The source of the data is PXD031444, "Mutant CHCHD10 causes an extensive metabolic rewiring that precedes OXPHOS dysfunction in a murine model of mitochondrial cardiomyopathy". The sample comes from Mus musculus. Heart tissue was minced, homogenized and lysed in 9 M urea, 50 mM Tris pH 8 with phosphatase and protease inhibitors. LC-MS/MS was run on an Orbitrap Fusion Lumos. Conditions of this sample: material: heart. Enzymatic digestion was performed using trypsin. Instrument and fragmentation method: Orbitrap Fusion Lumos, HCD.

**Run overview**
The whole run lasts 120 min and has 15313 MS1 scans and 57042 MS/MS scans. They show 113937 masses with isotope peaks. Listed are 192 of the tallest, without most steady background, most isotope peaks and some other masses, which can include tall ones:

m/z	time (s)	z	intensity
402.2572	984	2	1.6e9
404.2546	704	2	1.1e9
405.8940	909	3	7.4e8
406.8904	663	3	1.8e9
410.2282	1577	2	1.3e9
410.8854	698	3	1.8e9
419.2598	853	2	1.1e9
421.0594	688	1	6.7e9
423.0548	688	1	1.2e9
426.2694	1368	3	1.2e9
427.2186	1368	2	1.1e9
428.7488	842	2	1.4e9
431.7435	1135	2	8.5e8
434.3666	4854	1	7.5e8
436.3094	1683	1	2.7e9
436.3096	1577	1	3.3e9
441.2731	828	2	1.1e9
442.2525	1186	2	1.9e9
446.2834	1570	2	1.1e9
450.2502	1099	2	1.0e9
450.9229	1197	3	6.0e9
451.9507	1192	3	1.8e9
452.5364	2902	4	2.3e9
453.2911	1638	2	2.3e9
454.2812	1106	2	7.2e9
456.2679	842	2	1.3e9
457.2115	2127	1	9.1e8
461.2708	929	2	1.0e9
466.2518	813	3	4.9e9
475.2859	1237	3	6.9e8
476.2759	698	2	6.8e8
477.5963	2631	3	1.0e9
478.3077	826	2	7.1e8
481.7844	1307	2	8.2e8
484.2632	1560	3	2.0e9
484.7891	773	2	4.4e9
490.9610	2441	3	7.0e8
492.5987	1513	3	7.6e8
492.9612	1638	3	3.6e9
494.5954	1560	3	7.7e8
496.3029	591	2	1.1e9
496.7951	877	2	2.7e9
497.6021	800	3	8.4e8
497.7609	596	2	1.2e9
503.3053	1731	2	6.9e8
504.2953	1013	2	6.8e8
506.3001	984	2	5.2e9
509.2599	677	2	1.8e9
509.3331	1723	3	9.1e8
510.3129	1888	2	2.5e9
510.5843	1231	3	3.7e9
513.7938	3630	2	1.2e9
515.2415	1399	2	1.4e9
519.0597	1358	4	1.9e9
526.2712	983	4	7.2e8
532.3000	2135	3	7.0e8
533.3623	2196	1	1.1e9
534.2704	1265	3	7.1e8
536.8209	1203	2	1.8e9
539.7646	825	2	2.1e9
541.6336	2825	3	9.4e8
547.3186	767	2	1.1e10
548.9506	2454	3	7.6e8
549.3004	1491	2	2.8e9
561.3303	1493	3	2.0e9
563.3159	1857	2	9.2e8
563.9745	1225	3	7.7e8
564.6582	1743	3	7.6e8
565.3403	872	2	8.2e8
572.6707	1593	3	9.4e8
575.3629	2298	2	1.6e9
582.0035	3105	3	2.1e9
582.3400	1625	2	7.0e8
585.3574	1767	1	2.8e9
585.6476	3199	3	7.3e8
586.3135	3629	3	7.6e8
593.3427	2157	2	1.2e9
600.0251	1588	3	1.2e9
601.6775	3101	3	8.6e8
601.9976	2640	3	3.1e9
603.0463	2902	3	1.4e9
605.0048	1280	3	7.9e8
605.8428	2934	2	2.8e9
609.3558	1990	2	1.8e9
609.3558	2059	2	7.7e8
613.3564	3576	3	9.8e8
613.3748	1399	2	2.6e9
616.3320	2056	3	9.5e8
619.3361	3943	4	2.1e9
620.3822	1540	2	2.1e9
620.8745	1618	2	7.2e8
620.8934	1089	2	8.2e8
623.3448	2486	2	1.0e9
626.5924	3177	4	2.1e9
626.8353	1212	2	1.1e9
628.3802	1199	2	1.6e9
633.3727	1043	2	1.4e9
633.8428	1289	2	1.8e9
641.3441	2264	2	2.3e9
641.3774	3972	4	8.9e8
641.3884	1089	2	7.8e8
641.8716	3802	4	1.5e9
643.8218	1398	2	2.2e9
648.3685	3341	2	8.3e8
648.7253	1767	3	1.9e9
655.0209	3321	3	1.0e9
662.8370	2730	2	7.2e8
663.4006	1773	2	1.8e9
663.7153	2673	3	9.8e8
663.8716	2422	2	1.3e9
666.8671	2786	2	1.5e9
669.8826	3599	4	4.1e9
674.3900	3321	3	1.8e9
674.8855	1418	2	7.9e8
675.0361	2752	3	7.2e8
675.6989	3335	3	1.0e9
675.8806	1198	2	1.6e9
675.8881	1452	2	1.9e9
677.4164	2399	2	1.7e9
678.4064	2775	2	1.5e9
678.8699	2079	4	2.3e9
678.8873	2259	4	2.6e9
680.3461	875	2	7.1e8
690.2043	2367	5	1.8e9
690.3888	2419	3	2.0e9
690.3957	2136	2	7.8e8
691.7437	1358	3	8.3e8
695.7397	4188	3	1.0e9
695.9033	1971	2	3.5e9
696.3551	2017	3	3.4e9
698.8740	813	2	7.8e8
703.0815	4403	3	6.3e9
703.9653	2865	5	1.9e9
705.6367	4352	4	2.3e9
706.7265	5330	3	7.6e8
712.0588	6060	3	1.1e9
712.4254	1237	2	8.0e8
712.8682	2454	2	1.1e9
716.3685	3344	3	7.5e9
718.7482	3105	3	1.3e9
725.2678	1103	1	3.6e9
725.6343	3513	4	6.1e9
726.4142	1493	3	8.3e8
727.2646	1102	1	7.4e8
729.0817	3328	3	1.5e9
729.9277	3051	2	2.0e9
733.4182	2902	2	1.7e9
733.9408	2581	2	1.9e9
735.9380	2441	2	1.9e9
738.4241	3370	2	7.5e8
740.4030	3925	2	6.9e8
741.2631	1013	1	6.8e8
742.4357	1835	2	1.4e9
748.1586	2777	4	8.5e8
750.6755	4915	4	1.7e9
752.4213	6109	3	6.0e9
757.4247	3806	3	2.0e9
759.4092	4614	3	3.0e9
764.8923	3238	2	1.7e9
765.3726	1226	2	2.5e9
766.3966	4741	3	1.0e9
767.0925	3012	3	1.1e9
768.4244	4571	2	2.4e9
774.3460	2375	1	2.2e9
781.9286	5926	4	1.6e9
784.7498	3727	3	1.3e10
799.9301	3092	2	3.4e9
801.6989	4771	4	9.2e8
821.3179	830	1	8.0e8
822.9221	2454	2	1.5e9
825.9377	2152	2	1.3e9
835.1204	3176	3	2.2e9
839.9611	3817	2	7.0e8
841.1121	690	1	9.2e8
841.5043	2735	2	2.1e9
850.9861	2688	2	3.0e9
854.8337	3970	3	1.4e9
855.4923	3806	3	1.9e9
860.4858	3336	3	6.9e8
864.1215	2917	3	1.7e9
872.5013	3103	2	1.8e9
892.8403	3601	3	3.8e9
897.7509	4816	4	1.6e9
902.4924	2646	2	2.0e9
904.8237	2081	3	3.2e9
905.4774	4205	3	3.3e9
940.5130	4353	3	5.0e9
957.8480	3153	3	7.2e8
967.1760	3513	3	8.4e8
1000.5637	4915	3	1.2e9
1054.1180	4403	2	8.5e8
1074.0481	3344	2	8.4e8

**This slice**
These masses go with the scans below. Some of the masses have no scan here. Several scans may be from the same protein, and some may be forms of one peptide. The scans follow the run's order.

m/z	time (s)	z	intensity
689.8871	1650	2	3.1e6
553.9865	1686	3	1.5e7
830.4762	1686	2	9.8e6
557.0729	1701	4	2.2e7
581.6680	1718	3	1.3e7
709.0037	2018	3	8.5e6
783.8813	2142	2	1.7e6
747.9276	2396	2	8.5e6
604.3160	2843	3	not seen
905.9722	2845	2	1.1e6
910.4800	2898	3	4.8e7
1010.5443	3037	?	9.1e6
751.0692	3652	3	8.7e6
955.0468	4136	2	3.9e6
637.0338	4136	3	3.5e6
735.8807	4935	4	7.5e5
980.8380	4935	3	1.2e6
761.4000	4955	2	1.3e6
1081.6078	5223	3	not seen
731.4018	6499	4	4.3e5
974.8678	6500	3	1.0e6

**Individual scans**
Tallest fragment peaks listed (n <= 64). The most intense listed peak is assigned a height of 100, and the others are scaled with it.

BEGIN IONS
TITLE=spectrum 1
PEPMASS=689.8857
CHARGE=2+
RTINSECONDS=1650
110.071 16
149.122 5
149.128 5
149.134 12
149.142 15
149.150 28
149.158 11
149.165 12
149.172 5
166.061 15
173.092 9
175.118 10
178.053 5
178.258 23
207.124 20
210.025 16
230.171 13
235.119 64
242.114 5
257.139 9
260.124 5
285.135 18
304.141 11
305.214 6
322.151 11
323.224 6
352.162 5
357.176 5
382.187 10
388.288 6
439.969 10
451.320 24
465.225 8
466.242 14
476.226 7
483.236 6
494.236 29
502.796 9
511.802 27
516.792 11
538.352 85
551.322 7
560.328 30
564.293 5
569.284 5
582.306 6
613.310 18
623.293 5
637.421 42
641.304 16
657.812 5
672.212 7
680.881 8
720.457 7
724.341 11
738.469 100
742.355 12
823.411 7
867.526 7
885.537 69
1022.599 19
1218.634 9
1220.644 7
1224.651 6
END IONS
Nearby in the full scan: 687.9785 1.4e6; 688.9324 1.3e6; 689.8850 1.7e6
Labelled peaks:
451.320 → y1 +K[+304.2071]
538.352 → y2 +S
637.421 → y3 +V
738.469 → y4 +T
885.537 → y5 +F
1022.599 → y6 +H
511.802 → y6²⁺
560.328 → y7²⁺ +P
173.092 → b2 +TA
260.124 → b3 +S
357.176 → b4 +P
494.236 → b5 +H
641.304 → b6 +F
742.355 → b7 +T
720.457 → y4-H2O
867.526 → y5-H2O
502.796 → y6-H2O²⁺
551.322 → y7-H2O²⁺
242.114 → b3-H2O
476.226 → b5-H2O
623.293 → b6-H2O
724.341 → b7-H2O
823.411 → b8-H2O
466.242 → a5
613.310 → a6
680.881 → p-H2O²⁺
207.124 → internal-PH-CO
235.119 → internal-PH
257.139 → internal-HF-CO
285.135 → internal-HF
304.141 → internal-SPH-H2O
322.151 → internal-SPH
382.187 → internal-PHF
483.236 → internal-PHFT
582.306 → internal-PHFTV
110.071 → H immonium
305.214 → whole tag
ID: TASPHFTVSK[+304.2071] [99%]
Source protein: Titin (Ttn, A2ASS6)

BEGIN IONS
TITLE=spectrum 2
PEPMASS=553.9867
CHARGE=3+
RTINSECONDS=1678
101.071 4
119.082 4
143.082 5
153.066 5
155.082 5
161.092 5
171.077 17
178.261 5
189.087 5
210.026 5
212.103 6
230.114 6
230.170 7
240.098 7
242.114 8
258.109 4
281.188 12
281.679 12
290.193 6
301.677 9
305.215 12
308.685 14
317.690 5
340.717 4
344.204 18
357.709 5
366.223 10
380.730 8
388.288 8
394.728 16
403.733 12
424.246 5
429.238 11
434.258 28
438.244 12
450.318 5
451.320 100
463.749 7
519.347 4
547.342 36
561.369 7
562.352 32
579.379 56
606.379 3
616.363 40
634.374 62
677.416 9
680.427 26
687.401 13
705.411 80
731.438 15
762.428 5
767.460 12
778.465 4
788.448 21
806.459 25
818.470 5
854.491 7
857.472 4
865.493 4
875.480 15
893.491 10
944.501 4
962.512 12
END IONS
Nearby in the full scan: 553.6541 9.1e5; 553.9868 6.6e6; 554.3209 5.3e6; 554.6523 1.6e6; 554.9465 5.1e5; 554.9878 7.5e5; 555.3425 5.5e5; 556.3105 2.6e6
Labelled peaks:
451.320 → y1 +K[+304.2071]
579.379 → y2 +Q
290.193 → y2²⁺
680.427 → y3 +T
340.717 → y3²⁺
767.460 → y4 +S
854.491 → y5 +S
434.258 → b1 +[+304.2071]-E
547.342 → b2 +L
634.374 → b3 +S
705.411 → b4 +A
806.459 → b5 +T
893.491 → b6 +S
561.369 → y2-H2O
562.352 → y2-NH3
281.679 → y2-NH3²⁺
616.363 → b3-H2O
687.401 → b4-H2O
788.448 → b5-H2O
875.480 → b6-H2O
962.512 → b7-H2O
519.347 → a2
606.379 → a3
677.416 → a4
778.465 → a5
865.493 → a6
161.092 → internal-TS-CO
171.077 → internal-TS-H2O
189.087 → internal-TS
212.103 → internal-TQ-H2O
230.114 → internal-TQ
101.071 → Q immonium
305.215 → whole tag
ID: [+304.2071]-ELSATSSTQK[+304.2071] [99%]
Source protein: Titin (Ttn, A2ASS6)

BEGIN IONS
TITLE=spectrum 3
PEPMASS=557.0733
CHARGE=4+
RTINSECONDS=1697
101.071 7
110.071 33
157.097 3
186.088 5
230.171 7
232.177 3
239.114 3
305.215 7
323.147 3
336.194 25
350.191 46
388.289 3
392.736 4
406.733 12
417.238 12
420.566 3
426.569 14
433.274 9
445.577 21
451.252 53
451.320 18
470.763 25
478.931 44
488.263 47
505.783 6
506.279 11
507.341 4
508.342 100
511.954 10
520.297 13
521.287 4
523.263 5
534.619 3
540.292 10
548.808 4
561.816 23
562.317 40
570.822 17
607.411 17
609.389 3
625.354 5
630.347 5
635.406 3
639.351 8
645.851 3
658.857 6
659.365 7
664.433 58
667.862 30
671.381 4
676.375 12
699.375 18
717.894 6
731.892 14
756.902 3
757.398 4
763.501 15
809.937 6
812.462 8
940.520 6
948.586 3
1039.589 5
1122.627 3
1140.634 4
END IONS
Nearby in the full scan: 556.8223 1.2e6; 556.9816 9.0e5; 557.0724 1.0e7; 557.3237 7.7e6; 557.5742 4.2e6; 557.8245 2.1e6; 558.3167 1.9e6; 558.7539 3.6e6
Labelled peaks:
451.320 → y1 +K[+304.2071]
508.342 → y2 +G
607.411 → y3 +V
664.433 → y4 +G
763.501 → y5 +V
948.586 → y7 +GQ
433.274 → b1 +[+304.2071]-Q
562.317 → b2 +E
699.375 → b3 +H
350.191 → b3²⁺
812.462 → b4 +I
406.733 → b4²⁺
940.520 → b5 +Q
470.763 → b5²⁺
1039.589 → b6 +V
520.297 → b6²⁺
1140.634 → b7 +T
570.822 → b7²⁺
639.351 → b8²⁺ +H
426.569 → b8³⁺
667.862 → b9²⁺ +G
445.577 → b9³⁺
731.892 → b10²⁺ +Q
488.263 → b10³⁺
521.287 → b11³⁺ +V
809.937 → b12²⁺ +G
540.292 → b12³⁺
1122.627 → b7-H2O
561.816 → b7-H2O²⁺
630.347 → b8-H2O²⁺
658.857 → b9-H2O²⁺
671.381 → a3
157.097 → internal-VG
186.088 → internal-GQ
239.114 → internal-TH
323.147 → internal-HGQ
101.071 → Q immonium
110.071 → H immonium
305.215 → whole tag
ID: [+304.2071]-QEHIQVTHGQVGVGK[+304.2071] [99%]
Source protein: Titin (Ttn, A2ASS6)

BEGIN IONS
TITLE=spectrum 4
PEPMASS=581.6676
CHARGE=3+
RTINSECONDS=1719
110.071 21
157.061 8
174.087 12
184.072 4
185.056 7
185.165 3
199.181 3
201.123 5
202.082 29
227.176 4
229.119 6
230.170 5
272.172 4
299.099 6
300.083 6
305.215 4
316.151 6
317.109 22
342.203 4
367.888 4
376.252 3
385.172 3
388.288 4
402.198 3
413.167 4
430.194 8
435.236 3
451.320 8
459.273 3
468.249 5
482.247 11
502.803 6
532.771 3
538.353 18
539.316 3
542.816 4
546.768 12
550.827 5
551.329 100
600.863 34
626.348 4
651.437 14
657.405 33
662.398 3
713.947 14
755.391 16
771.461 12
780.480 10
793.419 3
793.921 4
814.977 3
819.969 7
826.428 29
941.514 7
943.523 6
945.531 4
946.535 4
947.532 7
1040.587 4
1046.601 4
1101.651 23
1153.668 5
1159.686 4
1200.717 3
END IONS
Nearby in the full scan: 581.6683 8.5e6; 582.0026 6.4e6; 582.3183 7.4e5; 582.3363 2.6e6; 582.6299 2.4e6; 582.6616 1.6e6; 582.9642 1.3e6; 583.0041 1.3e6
Labelled peaks:
272.172 → y2 +PR
435.236 → y3 +Y
502.803 → y5²⁺ +HK[+304.2071]
1101.651 → y6 +P
551.329 → y6²⁺
1200.717 → y7 +V
600.863 → y7²⁺
657.405 → y8²⁺ +I
713.947 → y9²⁺ +I
771.461 → y10²⁺ +D
814.977 → y11²⁺ +S
202.082 → b2 +NS
317.109 → b3 +D
430.194 → b4 +I
542.816 → y6-NH3²⁺
184.072 → b2-H2O
185.056 → b2-NH3
299.099 → b3-H2O
300.083 → b3-NH3
413.167 → b4-NH3
174.087 → a2
402.198 → a4
199.181 → internal-II-CO
201.123 → internal-DI-CO
227.176 → internal-II
229.119 → internal-DI
316.151 → internal-SDI
342.203 → internal-DII
110.071 → H immonium
305.215 → whole tag
ID: NSDIIVPHK[+304.2071]YPR [99%]
Source protein: Titin (Ttn, A2ASS6)

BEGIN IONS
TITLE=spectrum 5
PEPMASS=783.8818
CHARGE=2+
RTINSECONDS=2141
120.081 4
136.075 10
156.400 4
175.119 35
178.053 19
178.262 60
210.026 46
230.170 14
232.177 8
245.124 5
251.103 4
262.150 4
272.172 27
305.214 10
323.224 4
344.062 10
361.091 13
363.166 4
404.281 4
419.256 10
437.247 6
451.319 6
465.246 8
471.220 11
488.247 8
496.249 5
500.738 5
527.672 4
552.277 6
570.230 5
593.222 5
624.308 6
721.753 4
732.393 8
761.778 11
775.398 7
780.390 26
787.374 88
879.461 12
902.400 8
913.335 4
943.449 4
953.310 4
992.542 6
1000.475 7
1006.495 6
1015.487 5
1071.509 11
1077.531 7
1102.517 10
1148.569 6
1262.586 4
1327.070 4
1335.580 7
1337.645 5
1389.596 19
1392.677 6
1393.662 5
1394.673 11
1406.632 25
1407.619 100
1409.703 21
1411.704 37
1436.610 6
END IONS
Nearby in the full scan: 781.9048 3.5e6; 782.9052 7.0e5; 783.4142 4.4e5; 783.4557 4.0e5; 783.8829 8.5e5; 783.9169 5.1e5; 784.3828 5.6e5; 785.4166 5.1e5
Labelled peaks:
175.119 → y1 +R
262.150 → y2 +S
496.249 → y4 +AY
624.308 → y6 +GA
787.374 → y7 +Y
902.400 → y8 +D
1015.487 → y9 +L
1102.517 → y10 +S
465.246 → b1 +[+304.2071]-C[+57.0215]
552.277 → b2 +S
780.390 → b4 +LD
943.449 → b5 +Y
1000.475 → b6 +G
1071.509 → b7 +A
245.124 → y2-NH3
437.247 → a1
363.166 → internal-YGAA
136.075 → Y immonium
305.214 → whole tag
ID: [+304.2071]-C[+57.0215]SLDYGAAYSR [99%]
Source protein: Titin (Ttn, A2ASS6)

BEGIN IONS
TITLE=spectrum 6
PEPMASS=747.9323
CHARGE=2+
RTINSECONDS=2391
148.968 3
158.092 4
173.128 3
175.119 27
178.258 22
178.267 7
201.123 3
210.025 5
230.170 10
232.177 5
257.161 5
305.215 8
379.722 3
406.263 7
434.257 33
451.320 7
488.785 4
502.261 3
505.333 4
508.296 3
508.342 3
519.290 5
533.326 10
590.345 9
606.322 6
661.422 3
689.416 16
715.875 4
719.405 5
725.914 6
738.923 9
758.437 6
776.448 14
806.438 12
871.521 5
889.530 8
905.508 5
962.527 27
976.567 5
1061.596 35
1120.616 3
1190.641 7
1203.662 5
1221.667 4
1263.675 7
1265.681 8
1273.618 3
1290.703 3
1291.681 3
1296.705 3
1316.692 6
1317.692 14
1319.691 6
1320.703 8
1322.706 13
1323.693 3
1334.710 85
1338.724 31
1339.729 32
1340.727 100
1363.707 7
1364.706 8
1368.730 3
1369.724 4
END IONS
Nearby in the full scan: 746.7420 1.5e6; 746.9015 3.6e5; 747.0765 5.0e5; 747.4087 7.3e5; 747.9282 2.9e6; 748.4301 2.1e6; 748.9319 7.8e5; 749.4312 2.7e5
Labelled peaks:
175.119 → y1 +R
519.290 → y5
606.322 → y6 +S
719.405 → y7 +I
806.438 → y8 +S
905.508 → y9 +V
962.527 → y10 +G
1061.596 → y11 +V
434.257 → b1 +[+304.2071]-E
533.326 → b2 +V
590.345 → b3 +G
689.416 → b4 +V
776.448 → b5 +S
889.530 → b6 +I
976.567 → b7 +S
1120.616 → b9 +GS
1221.667 → b10 +T
158.092 → y1-NH3
257.161 → y2-NH3
502.261 → y5-NH3
758.437 → b5-H2O
871.521 → b6-H2O
1203.662 → b10-H2O
406.263 → a1
505.333 → a2
661.422 → a4
738.923 → p-H2O²⁺
305.215 → whole tag
ID: [+304.2071]-EVGVSISGSTVR [90%]
Source protein: Titin (Ttn, A2ASS6)

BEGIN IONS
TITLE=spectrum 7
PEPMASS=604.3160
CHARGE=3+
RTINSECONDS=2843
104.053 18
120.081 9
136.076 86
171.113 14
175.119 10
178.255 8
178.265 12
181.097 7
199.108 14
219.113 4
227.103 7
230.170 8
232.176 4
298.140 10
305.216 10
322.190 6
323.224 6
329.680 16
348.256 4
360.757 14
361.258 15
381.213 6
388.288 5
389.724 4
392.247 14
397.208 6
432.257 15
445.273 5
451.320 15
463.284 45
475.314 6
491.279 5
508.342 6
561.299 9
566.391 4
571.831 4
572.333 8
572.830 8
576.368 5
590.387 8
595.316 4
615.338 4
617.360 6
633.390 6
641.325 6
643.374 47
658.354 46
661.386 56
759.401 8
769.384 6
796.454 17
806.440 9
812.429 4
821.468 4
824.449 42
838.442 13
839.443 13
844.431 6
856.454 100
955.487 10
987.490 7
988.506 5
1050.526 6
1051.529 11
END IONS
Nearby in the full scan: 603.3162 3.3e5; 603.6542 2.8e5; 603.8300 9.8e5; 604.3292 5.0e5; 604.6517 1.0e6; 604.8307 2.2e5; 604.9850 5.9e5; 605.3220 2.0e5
Labelled peaks:
175.119 → y1 +R
432.257 → y4 +AVS
561.299 → y5 +E
658.354 → y6 +P
329.680 → y6²⁺
759.401 → y7 +T
856.454 → y8 +P
987.490 → y9 +M
392.247 → b1 +[+304.2071]-S
463.284 → b2 +A
661.386 → b4 +PT
824.449 → b5 +Y
955.487 → b6 +M
641.325 → y6-NH3
838.442 → y8-H2O
445.273 → b2-H2O
643.374 → b4-H2O
806.440 → b5-H2O
633.390 → a4
796.454 → a5
171.113 → internal-AV
181.097 → internal-PT-H2O
199.108 → internal-PT
227.103 → internal-PE
298.140 → internal-PEA
397.208 → internal-PEAV
104.053 → M immonium
136.076 → Y immonium
305.216 → whole tag
839.443 → y8-H2O 13C
ID: [+304.2071]-SAPTYMPTPEAVSR [99%]
Source protein: Titin (Ttn, A2ASS6)

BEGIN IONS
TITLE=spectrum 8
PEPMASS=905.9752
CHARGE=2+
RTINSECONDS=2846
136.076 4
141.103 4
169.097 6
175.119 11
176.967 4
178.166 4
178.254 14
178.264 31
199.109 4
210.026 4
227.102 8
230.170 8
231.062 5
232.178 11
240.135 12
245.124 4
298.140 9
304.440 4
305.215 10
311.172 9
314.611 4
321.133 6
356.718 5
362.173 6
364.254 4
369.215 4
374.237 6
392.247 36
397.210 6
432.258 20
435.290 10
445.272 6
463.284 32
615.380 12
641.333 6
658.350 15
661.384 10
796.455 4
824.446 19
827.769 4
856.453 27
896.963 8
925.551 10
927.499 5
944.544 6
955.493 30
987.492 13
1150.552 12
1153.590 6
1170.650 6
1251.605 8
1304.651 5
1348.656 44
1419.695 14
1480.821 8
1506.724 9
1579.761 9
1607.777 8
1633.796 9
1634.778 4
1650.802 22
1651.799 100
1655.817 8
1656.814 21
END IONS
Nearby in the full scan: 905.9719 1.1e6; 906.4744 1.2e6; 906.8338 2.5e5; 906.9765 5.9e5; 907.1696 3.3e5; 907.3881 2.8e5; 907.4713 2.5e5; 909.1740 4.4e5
Same neutral mass as scan 7, at another charge and at about the same time. The peaks in common include that scan's b4, b5, b6, y1, y4, y6, y8 and y9.
Labelled peaks:
175.119 → y1 +R
432.258 → y4 +AVS
658.350 → y6 +PE
856.453 → y8 +PT
987.492 → y9 +M
1150.552 → y10 +Y
1251.605 → y11 +T
1348.656 → y12 +P
1419.695 → y13 +A
392.247 → b1 +[+304.2071]-S
463.284 → b2 +A
661.384 → b4 +PT
824.446 → b5 +Y
955.493 → b6 +M
1153.590 → b8 +PT
245.124 → y2-NH3
445.272 → b2-H2O
364.254 → a1
435.290 → a2
796.455 → a5
927.499 → a6
896.963 → p-H2O²⁺
141.103 → internal-AP-CO
169.097 → internal-AP
199.109 → internal-PT
227.102 → internal-PE
298.140 → internal-PEA
362.173 → internal-PTY
397.210 → internal-PEAV
136.076 → Y immonium
305.215 → whole tag
ID: [+304.2071]-SAPTYMPTPEAVSR [99%]
Source protein: Titin (Ttn, A2ASS6)

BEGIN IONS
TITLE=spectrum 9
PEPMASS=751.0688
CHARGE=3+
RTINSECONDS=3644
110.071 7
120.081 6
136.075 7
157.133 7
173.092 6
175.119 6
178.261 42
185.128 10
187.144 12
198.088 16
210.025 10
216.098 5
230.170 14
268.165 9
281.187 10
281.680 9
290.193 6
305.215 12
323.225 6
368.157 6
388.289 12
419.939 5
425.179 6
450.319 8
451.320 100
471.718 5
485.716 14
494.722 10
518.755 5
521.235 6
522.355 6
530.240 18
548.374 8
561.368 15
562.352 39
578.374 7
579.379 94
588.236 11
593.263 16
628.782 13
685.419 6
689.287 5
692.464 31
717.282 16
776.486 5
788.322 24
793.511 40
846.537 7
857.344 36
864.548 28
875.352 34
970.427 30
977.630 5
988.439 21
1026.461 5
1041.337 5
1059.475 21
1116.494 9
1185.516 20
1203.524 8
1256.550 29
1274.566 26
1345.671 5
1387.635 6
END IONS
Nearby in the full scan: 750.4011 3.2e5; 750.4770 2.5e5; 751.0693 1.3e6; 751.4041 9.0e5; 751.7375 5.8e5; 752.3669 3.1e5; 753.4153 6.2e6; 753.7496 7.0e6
Labelled peaks:
451.320 → y1 +K[+304.2071]
579.379 → y2 +Q
290.193 → y2²⁺
692.464 → y3 +L
793.511 → y4 +T
864.548 → y5 +A
977.630 → y6 +I
368.157 → b3 +TEH
425.179 → b4 +G
588.236 → b5 +Y
717.282 → b6 +E
788.322 → b7 +A
875.352 → b8 +S
988.439 → b9 +I
494.722 → b9²⁺
1059.475 → b10 +A
530.240 → b10²⁺
1116.494 → b11 +G
1203.524 → b12 +S
1274.566 → b13 +A
561.368 → y2-H2O
562.352 → y2-NH3
281.680 → y2-NH3²⁺
776.486 → y4-NH3
846.537 → y5-H2O
857.344 → b8-H2O
970.427 → b9-H2O
485.716 → b9-H2O²⁺
521.235 → b10-H2O²⁺
1185.516 → b12-H2O
593.263 → b12-H2O²⁺
1256.550 → b13-H2O
628.782 → b13-H2O²⁺
689.287 → a6
157.133 → internal-IA-CO
173.092 → internal-AT
185.128 → internal-IA
198.088 → internal-AGS-H2O
216.098 → internal-AGS
110.071 → H immonium
136.075 → Y immonium
305.215 → whole tag
ID: TEHGYEASIAGSAIATLQK[+304.2071] [99%]
Source protein: Titin (Ttn, A2ASS6)

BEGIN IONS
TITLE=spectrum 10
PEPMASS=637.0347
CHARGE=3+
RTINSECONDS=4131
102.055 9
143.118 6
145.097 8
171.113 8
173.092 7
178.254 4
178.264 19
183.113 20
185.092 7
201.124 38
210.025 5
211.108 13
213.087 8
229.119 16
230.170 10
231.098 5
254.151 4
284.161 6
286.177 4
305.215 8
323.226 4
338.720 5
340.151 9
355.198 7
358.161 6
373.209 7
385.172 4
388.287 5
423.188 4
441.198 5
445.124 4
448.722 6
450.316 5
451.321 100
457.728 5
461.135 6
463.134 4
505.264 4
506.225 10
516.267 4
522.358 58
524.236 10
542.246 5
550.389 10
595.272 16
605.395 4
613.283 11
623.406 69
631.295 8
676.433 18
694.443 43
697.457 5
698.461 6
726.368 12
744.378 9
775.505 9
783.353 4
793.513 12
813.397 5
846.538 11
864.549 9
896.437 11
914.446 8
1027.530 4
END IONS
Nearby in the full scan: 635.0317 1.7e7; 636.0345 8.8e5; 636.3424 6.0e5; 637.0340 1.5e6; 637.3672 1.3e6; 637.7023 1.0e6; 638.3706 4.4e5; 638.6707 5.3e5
Labelled peaks:
451.321 → y1 +K[+304.2071]
522.358 → y2 +A
623.406 → y3 +T
694.443 → y4 +A
793.513 → y5 +V
864.549 → y6 +A
229.119 → b2 +EV
358.161 → b3 +E
631.295 → b6 +TTA
744.378 → b7 +L
605.395 → y3-H2O
676.433 → y4-H2O
338.720 → y4-H2O²⁺
775.505 → y5-H2O
846.538 → y6-H2O
211.108 → b2-H2O
340.151 → b3-H2O
441.198 → b4-H2O
542.246 → b5-H2O
613.283 → b6-H2O
726.368 → b7-H2O
813.397 → b8-H2O
914.446 → b9-H2O
1027.530 → b10-H2O
102.055 → a1
201.124 → a2
143.118 → internal-AV-CO
145.097 → internal-TA-CO
171.113 → internal-AV
173.092 → internal-TA
213.087 → internal-ET-H2O
231.098 → internal-ET
286.177 → internal-TAL
373.209 → internal-TALS
305.215 → whole tag
ID: EVETTALSTIAVATAK[+304.2071] [99%]
Source protein: Titin (Ttn, A2ASS6)

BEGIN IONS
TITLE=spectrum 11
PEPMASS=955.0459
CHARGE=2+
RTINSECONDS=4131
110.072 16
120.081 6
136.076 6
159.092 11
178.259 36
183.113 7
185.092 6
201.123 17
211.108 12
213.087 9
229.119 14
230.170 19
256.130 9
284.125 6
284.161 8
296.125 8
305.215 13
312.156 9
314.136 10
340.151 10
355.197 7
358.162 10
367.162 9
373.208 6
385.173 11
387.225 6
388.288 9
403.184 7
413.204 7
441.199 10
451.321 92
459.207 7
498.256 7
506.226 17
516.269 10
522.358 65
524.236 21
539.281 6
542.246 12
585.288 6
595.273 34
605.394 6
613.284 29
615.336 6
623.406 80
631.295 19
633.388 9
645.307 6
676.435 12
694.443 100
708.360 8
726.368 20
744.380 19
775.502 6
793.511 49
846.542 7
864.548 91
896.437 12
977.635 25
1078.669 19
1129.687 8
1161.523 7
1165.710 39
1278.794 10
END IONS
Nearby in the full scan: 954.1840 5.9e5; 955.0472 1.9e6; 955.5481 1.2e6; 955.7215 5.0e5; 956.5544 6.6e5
The same neutral mass as scan 10, at another charge and at about the same time. Recurring here: that scan's b6, b7, y1, y2, y3, y4, y5 and y6.
Labelled peaks:
451.321 → y1 +K[+304.2071]
522.358 → y2 +A
623.406 → y3 +T
694.443 → y4 +A
793.511 → y5 +V
864.548 → y6 +A
977.635 → y7 +I
1165.710 → y9 +ST
1278.794 → y10 +L
229.119 → b2 +EV
358.162 → b3 +E
459.207 → b4 +T
631.295 → b6 +TA
744.380 → b7 +L
605.394 → y3-H2O
676.435 → y4-H2O
775.502 → y5-H2O
846.542 → y6-H2O
211.108 → b2-H2O
340.151 → b3-H2O
441.199 → b4-H2O
542.246 → b5-H2O
613.284 → b6-H2O
726.368 → b7-H2O
201.123 → a2
373.208 → internal-TALS
387.225 → internal-TTAL
403.184 → internal-ETTA
305.215 → whole tag
ID: EVETTALSTIAVATAK[+304.2071] [99%]
Source protein: Titin (Ttn, A2ASS6)

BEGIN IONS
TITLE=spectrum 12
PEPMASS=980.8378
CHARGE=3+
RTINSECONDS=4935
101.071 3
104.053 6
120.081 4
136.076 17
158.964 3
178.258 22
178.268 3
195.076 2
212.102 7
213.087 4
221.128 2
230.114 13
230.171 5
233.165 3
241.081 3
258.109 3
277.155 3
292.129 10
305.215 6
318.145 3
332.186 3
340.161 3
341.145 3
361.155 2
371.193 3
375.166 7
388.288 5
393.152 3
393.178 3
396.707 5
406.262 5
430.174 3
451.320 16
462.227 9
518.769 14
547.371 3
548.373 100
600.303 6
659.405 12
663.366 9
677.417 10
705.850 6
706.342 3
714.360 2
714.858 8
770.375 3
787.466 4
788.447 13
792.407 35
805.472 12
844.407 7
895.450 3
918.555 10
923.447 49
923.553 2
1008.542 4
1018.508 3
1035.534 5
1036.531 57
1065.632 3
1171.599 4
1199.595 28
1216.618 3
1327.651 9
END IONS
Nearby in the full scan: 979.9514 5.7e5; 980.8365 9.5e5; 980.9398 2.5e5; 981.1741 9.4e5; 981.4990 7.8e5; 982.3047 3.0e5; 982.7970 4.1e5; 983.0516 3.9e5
Labelled peaks:
451.320 → y1 +K[+304.2071]
548.373 → y2 +P
677.417 → y3 +E
805.472 → y4 +Q
918.555 → y5 +I
1065.632 → y6 +F
406.262 → b1 +[+304.2071]-T
663.366 → b3 +QQ[+0.9840]
792.407 → b4 +E
923.447 → b5 +M
1036.531 → b6 +L
1199.595 → b7 +Y
1327.651 → b8 +Q
659.405 → y3-H2O
787.466 → y4-H2O
788.447 → y4-NH3
895.450 → a5
1008.542 → a6
1171.599 → a7
212.102 → internal-QT-H2O
230.114 → internal-QT
258.109 → internal-QQ[+0.9840]
277.155 → internal-LY
292.129 → internal-YQ
361.155 → internal-TQM
371.193 → internal-IQE
375.166 → internal-YQT-H2O
393.178 → internal-YQT
101.071 → Q immonium
104.053 → M immonium
120.081 → F immonium
136.076 → Y immonium
305.215 → whole tag
ID: [+304.2071]-TQQ[+0.9840]EMLYQTQMSTFIQEPK[+304.2071] [50%]; alternatively [+304.2071]-TQ[+0.9840]QEMLYQTQMSTFIQEPK[+304.2071] [45%]
Positional isomers that this scan does not fully resolve.
Source protein: Titin (Ttn, A2ASS6)

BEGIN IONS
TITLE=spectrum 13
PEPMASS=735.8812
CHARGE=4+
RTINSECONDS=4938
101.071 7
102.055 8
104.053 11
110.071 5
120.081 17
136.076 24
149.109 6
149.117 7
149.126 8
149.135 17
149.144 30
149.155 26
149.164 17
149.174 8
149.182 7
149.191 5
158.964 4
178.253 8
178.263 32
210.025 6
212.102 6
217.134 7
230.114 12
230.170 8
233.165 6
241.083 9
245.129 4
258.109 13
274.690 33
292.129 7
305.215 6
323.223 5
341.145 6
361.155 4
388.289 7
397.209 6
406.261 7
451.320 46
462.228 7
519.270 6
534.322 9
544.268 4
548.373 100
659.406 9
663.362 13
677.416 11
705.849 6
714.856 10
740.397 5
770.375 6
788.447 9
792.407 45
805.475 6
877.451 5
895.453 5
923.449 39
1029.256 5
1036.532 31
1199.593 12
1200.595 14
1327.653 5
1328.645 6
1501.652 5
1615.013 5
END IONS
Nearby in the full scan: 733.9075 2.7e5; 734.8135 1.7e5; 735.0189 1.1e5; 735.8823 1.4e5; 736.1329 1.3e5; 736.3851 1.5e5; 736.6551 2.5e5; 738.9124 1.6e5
Labelled peaks:
451.320 → y1 +K[+304.2071]
548.373 → y2 +P
274.690 → y2²⁺
677.416 → y3 +E
805.475 → y4 +Q
406.261 → b1 +[+304.2071]-T
534.322 → b2 +Q
663.362 → b3 +Q[+0.9840]
792.407 → b4 +E
923.449 → b5 +M
1036.532 → b6 +L
1199.593 → b7 +Y
1327.653 → b8 +Q
659.406 → y3-H2O
788.447 → y4-NH3
895.453 → a5
212.102 → internal-QT-H2O
230.114 → internal-QT
258.109 → internal-QQ[+0.9840]
292.129 → internal-YQ
361.155 → internal-TQM
101.071 → Q immonium
102.055 → E immonium
104.053 → M immonium
120.081 → F immonium
136.076 → Y immonium
305.215 → whole tag
1200.595 → b7 13C
1328.645 → b8 13C
ID: [+304.2071]-TQQ[+0.9840]EMLYQTQMSTFIQEPK[+304.2071] [90%]; alternatively [+304.2071]-TQ[+0.9840]QEMLYQTQMSTFIQEPK[+304.2071] [5%]
Positional isomers that this scan does not fully resolve.
Source protein: Titin (Ttn, A2ASS6)

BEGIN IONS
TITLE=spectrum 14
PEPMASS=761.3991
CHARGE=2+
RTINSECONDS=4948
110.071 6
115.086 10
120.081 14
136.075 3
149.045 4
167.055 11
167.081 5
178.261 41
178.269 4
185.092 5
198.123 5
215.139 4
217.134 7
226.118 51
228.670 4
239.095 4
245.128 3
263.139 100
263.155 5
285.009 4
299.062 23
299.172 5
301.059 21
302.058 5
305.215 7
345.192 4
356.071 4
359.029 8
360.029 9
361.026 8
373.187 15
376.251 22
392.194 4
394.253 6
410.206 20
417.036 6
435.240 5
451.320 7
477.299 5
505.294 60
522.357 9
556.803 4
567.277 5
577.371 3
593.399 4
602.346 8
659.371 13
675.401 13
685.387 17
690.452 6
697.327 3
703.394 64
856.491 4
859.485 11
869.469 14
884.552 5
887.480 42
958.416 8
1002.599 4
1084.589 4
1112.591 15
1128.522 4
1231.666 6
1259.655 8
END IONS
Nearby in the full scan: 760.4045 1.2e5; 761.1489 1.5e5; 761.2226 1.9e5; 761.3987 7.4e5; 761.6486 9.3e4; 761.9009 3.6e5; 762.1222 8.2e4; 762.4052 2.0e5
Labelled peaks:
263.139 → y2 +PF
410.206 → y3 +F
376.251 → b1 +[+304.2071]-A
505.294 → b2 +E
602.346 → b3 +P
703.394 → b4 +T
887.480 → b6 +PS
1112.591 → b8 +PQ
1259.655 → b9 +F
245.128 → y2-H2O
392.194 → y3-H2O
685.387 → b4-H2O
869.469 → b6-H2O
477.299 → a2
675.401 → a4
859.485 → a6
1084.589 → a8
1231.666 → a9
167.081 → internal-PS-H2O
185.092 → internal-PS
198.123 → internal-PQ-CO
226.118 → internal-PQ
373.187 → internal-PQF
120.081 → F immonium
305.215 → whole tag
ID: [+304.2071]-AEPTPSPQFPF [99%]
Source protein: Titin (Ttn, A2ASS6)

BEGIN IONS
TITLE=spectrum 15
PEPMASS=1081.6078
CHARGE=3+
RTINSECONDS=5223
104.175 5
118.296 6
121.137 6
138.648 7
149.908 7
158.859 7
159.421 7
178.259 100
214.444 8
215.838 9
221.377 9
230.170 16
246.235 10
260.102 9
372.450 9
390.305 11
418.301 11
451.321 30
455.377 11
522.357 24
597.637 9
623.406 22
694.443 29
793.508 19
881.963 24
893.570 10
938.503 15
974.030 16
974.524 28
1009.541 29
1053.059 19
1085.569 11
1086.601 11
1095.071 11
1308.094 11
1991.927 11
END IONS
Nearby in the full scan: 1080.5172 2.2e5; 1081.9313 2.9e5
Labelled peaks:
451.321 → y1 +K[+304.2071]
522.357 → y2 +A
623.406 → y3 +T
694.443 → y4 +A
793.508 → y5 +V
418.301 → b1 +[+304.2071]-I
881.963 → b12²⁺
938.503 → b13²⁺ +I
974.030 → b14²⁺ +A
1009.541 → b15²⁺ +A
1053.059 → b16²⁺ +S
390.305 → a1
974.524 → b14²⁺ 13C
ID: [+304.2071]-ITQETIRQETEEIAASM[+15.9949]VVVATAK[+304.2071] [90%]
Source protein: Titin (Ttn, A2ASS6)

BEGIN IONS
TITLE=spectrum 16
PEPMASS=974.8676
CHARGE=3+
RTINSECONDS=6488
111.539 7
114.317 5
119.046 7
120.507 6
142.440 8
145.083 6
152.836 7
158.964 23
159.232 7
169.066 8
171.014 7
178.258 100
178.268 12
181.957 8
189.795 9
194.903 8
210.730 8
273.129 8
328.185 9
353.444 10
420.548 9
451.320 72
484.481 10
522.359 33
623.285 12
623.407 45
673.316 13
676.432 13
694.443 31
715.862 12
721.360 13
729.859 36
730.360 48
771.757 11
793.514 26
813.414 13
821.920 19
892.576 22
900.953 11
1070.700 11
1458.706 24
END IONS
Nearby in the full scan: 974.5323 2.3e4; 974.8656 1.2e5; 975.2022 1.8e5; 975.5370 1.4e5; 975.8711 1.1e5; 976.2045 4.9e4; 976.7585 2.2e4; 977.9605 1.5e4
Compared with scan 15, the neutral mass is about 320.22 Da lighter. The peaks in common include scan 15's y1, y2, y3, y4 and y5.
Labelled peaks:
451.320 → y1 +K[+304.2071]
522.359 → y2 +A
623.407 → y3 +T
694.443 → y4 +A
793.514 → y5 +V
892.576 → y6 +V
1458.706 → b12
729.859 → b12²⁺
821.920 → b14²⁺ +IA
900.953 → b16²⁺ +AS
676.432 → y4-H2O
813.414 → b14-NH3²⁺
730.360 → b12²⁺ 13C
ID: ITQETIRQETEEIAASMVVVATAK[+304.2071] [90%]
Source protein: Titin (Ttn, A2ASS6)

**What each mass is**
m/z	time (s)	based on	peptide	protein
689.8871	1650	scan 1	TASPHFTVSK[+304.2071]	Ttn
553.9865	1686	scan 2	[+304.2071]-ELSATSSTQK[+304.2071]	Ttn
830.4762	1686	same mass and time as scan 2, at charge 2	[+304.2071]-ELSATSSTQK[+304.2071]	Ttn
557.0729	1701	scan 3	[+304.2071]-QEHIQVTHGQVGVGK[+304.2071]	Ttn
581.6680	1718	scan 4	NSDIIVPHK[+304.2071]YPR	Ttn
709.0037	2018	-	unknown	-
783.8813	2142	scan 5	[+304.2071]-C[+57.0215]SLDYGAAYSR	Ttn
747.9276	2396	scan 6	[+304.2071]-EVGVSISGSTVR	Ttn
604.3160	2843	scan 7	[+304.2071]-SAPTYMPTPEAVSR	Ttn
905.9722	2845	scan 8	[+304.2071]-SAPTYMPTPEAVSR	Ttn
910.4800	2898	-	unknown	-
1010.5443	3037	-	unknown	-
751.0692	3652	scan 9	TEHGYEASIAGSAIATLQK[+304.2071]	Ttn
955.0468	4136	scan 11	EVETTALSTIAVATAK[+304.2071]	Ttn
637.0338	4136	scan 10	EVETTALSTIAVATAK[+304.2071]	Ttn
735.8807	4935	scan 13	[+304.2071]-TQQ[+0.9840]EMLYQTQMSTFIQEPK[+304.2071] (site uncertain)	Ttn
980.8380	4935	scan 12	[+304.2071]-TQQ[+0.9840]EMLYQTQMSTFIQEPK[+304.2071] (site uncertain)	Ttn
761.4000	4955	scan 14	[+304.2071]-AEPTPSPQFPF	Ttn
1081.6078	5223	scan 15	[+304.2071]-ITQETIRQETEEIAASM[+15.9949]VVVATAK[+304.2071]	Ttn
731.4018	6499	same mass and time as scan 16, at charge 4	ITQETIRQETEEIAASMVVVATAK[+304.2071]	Ttn
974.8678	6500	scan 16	ITQETIRQETEEIAASMVVVATAK[+304.2071]	Ttn

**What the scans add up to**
- Scans 1, 2, 3, 4, 5, 6, 7, 8, 9, 10, 11, 12, 13, 14, 15 and 16: 12 peptides of Titin (Ttn, A2ASS6). These scans cover residues 551-574, 651-666, 684-698, 812-821, 827-855, 874-884, 904-915, 1185-1203, 1390-1403, 1598-1609 and 1766-1776 of its 35213 residues.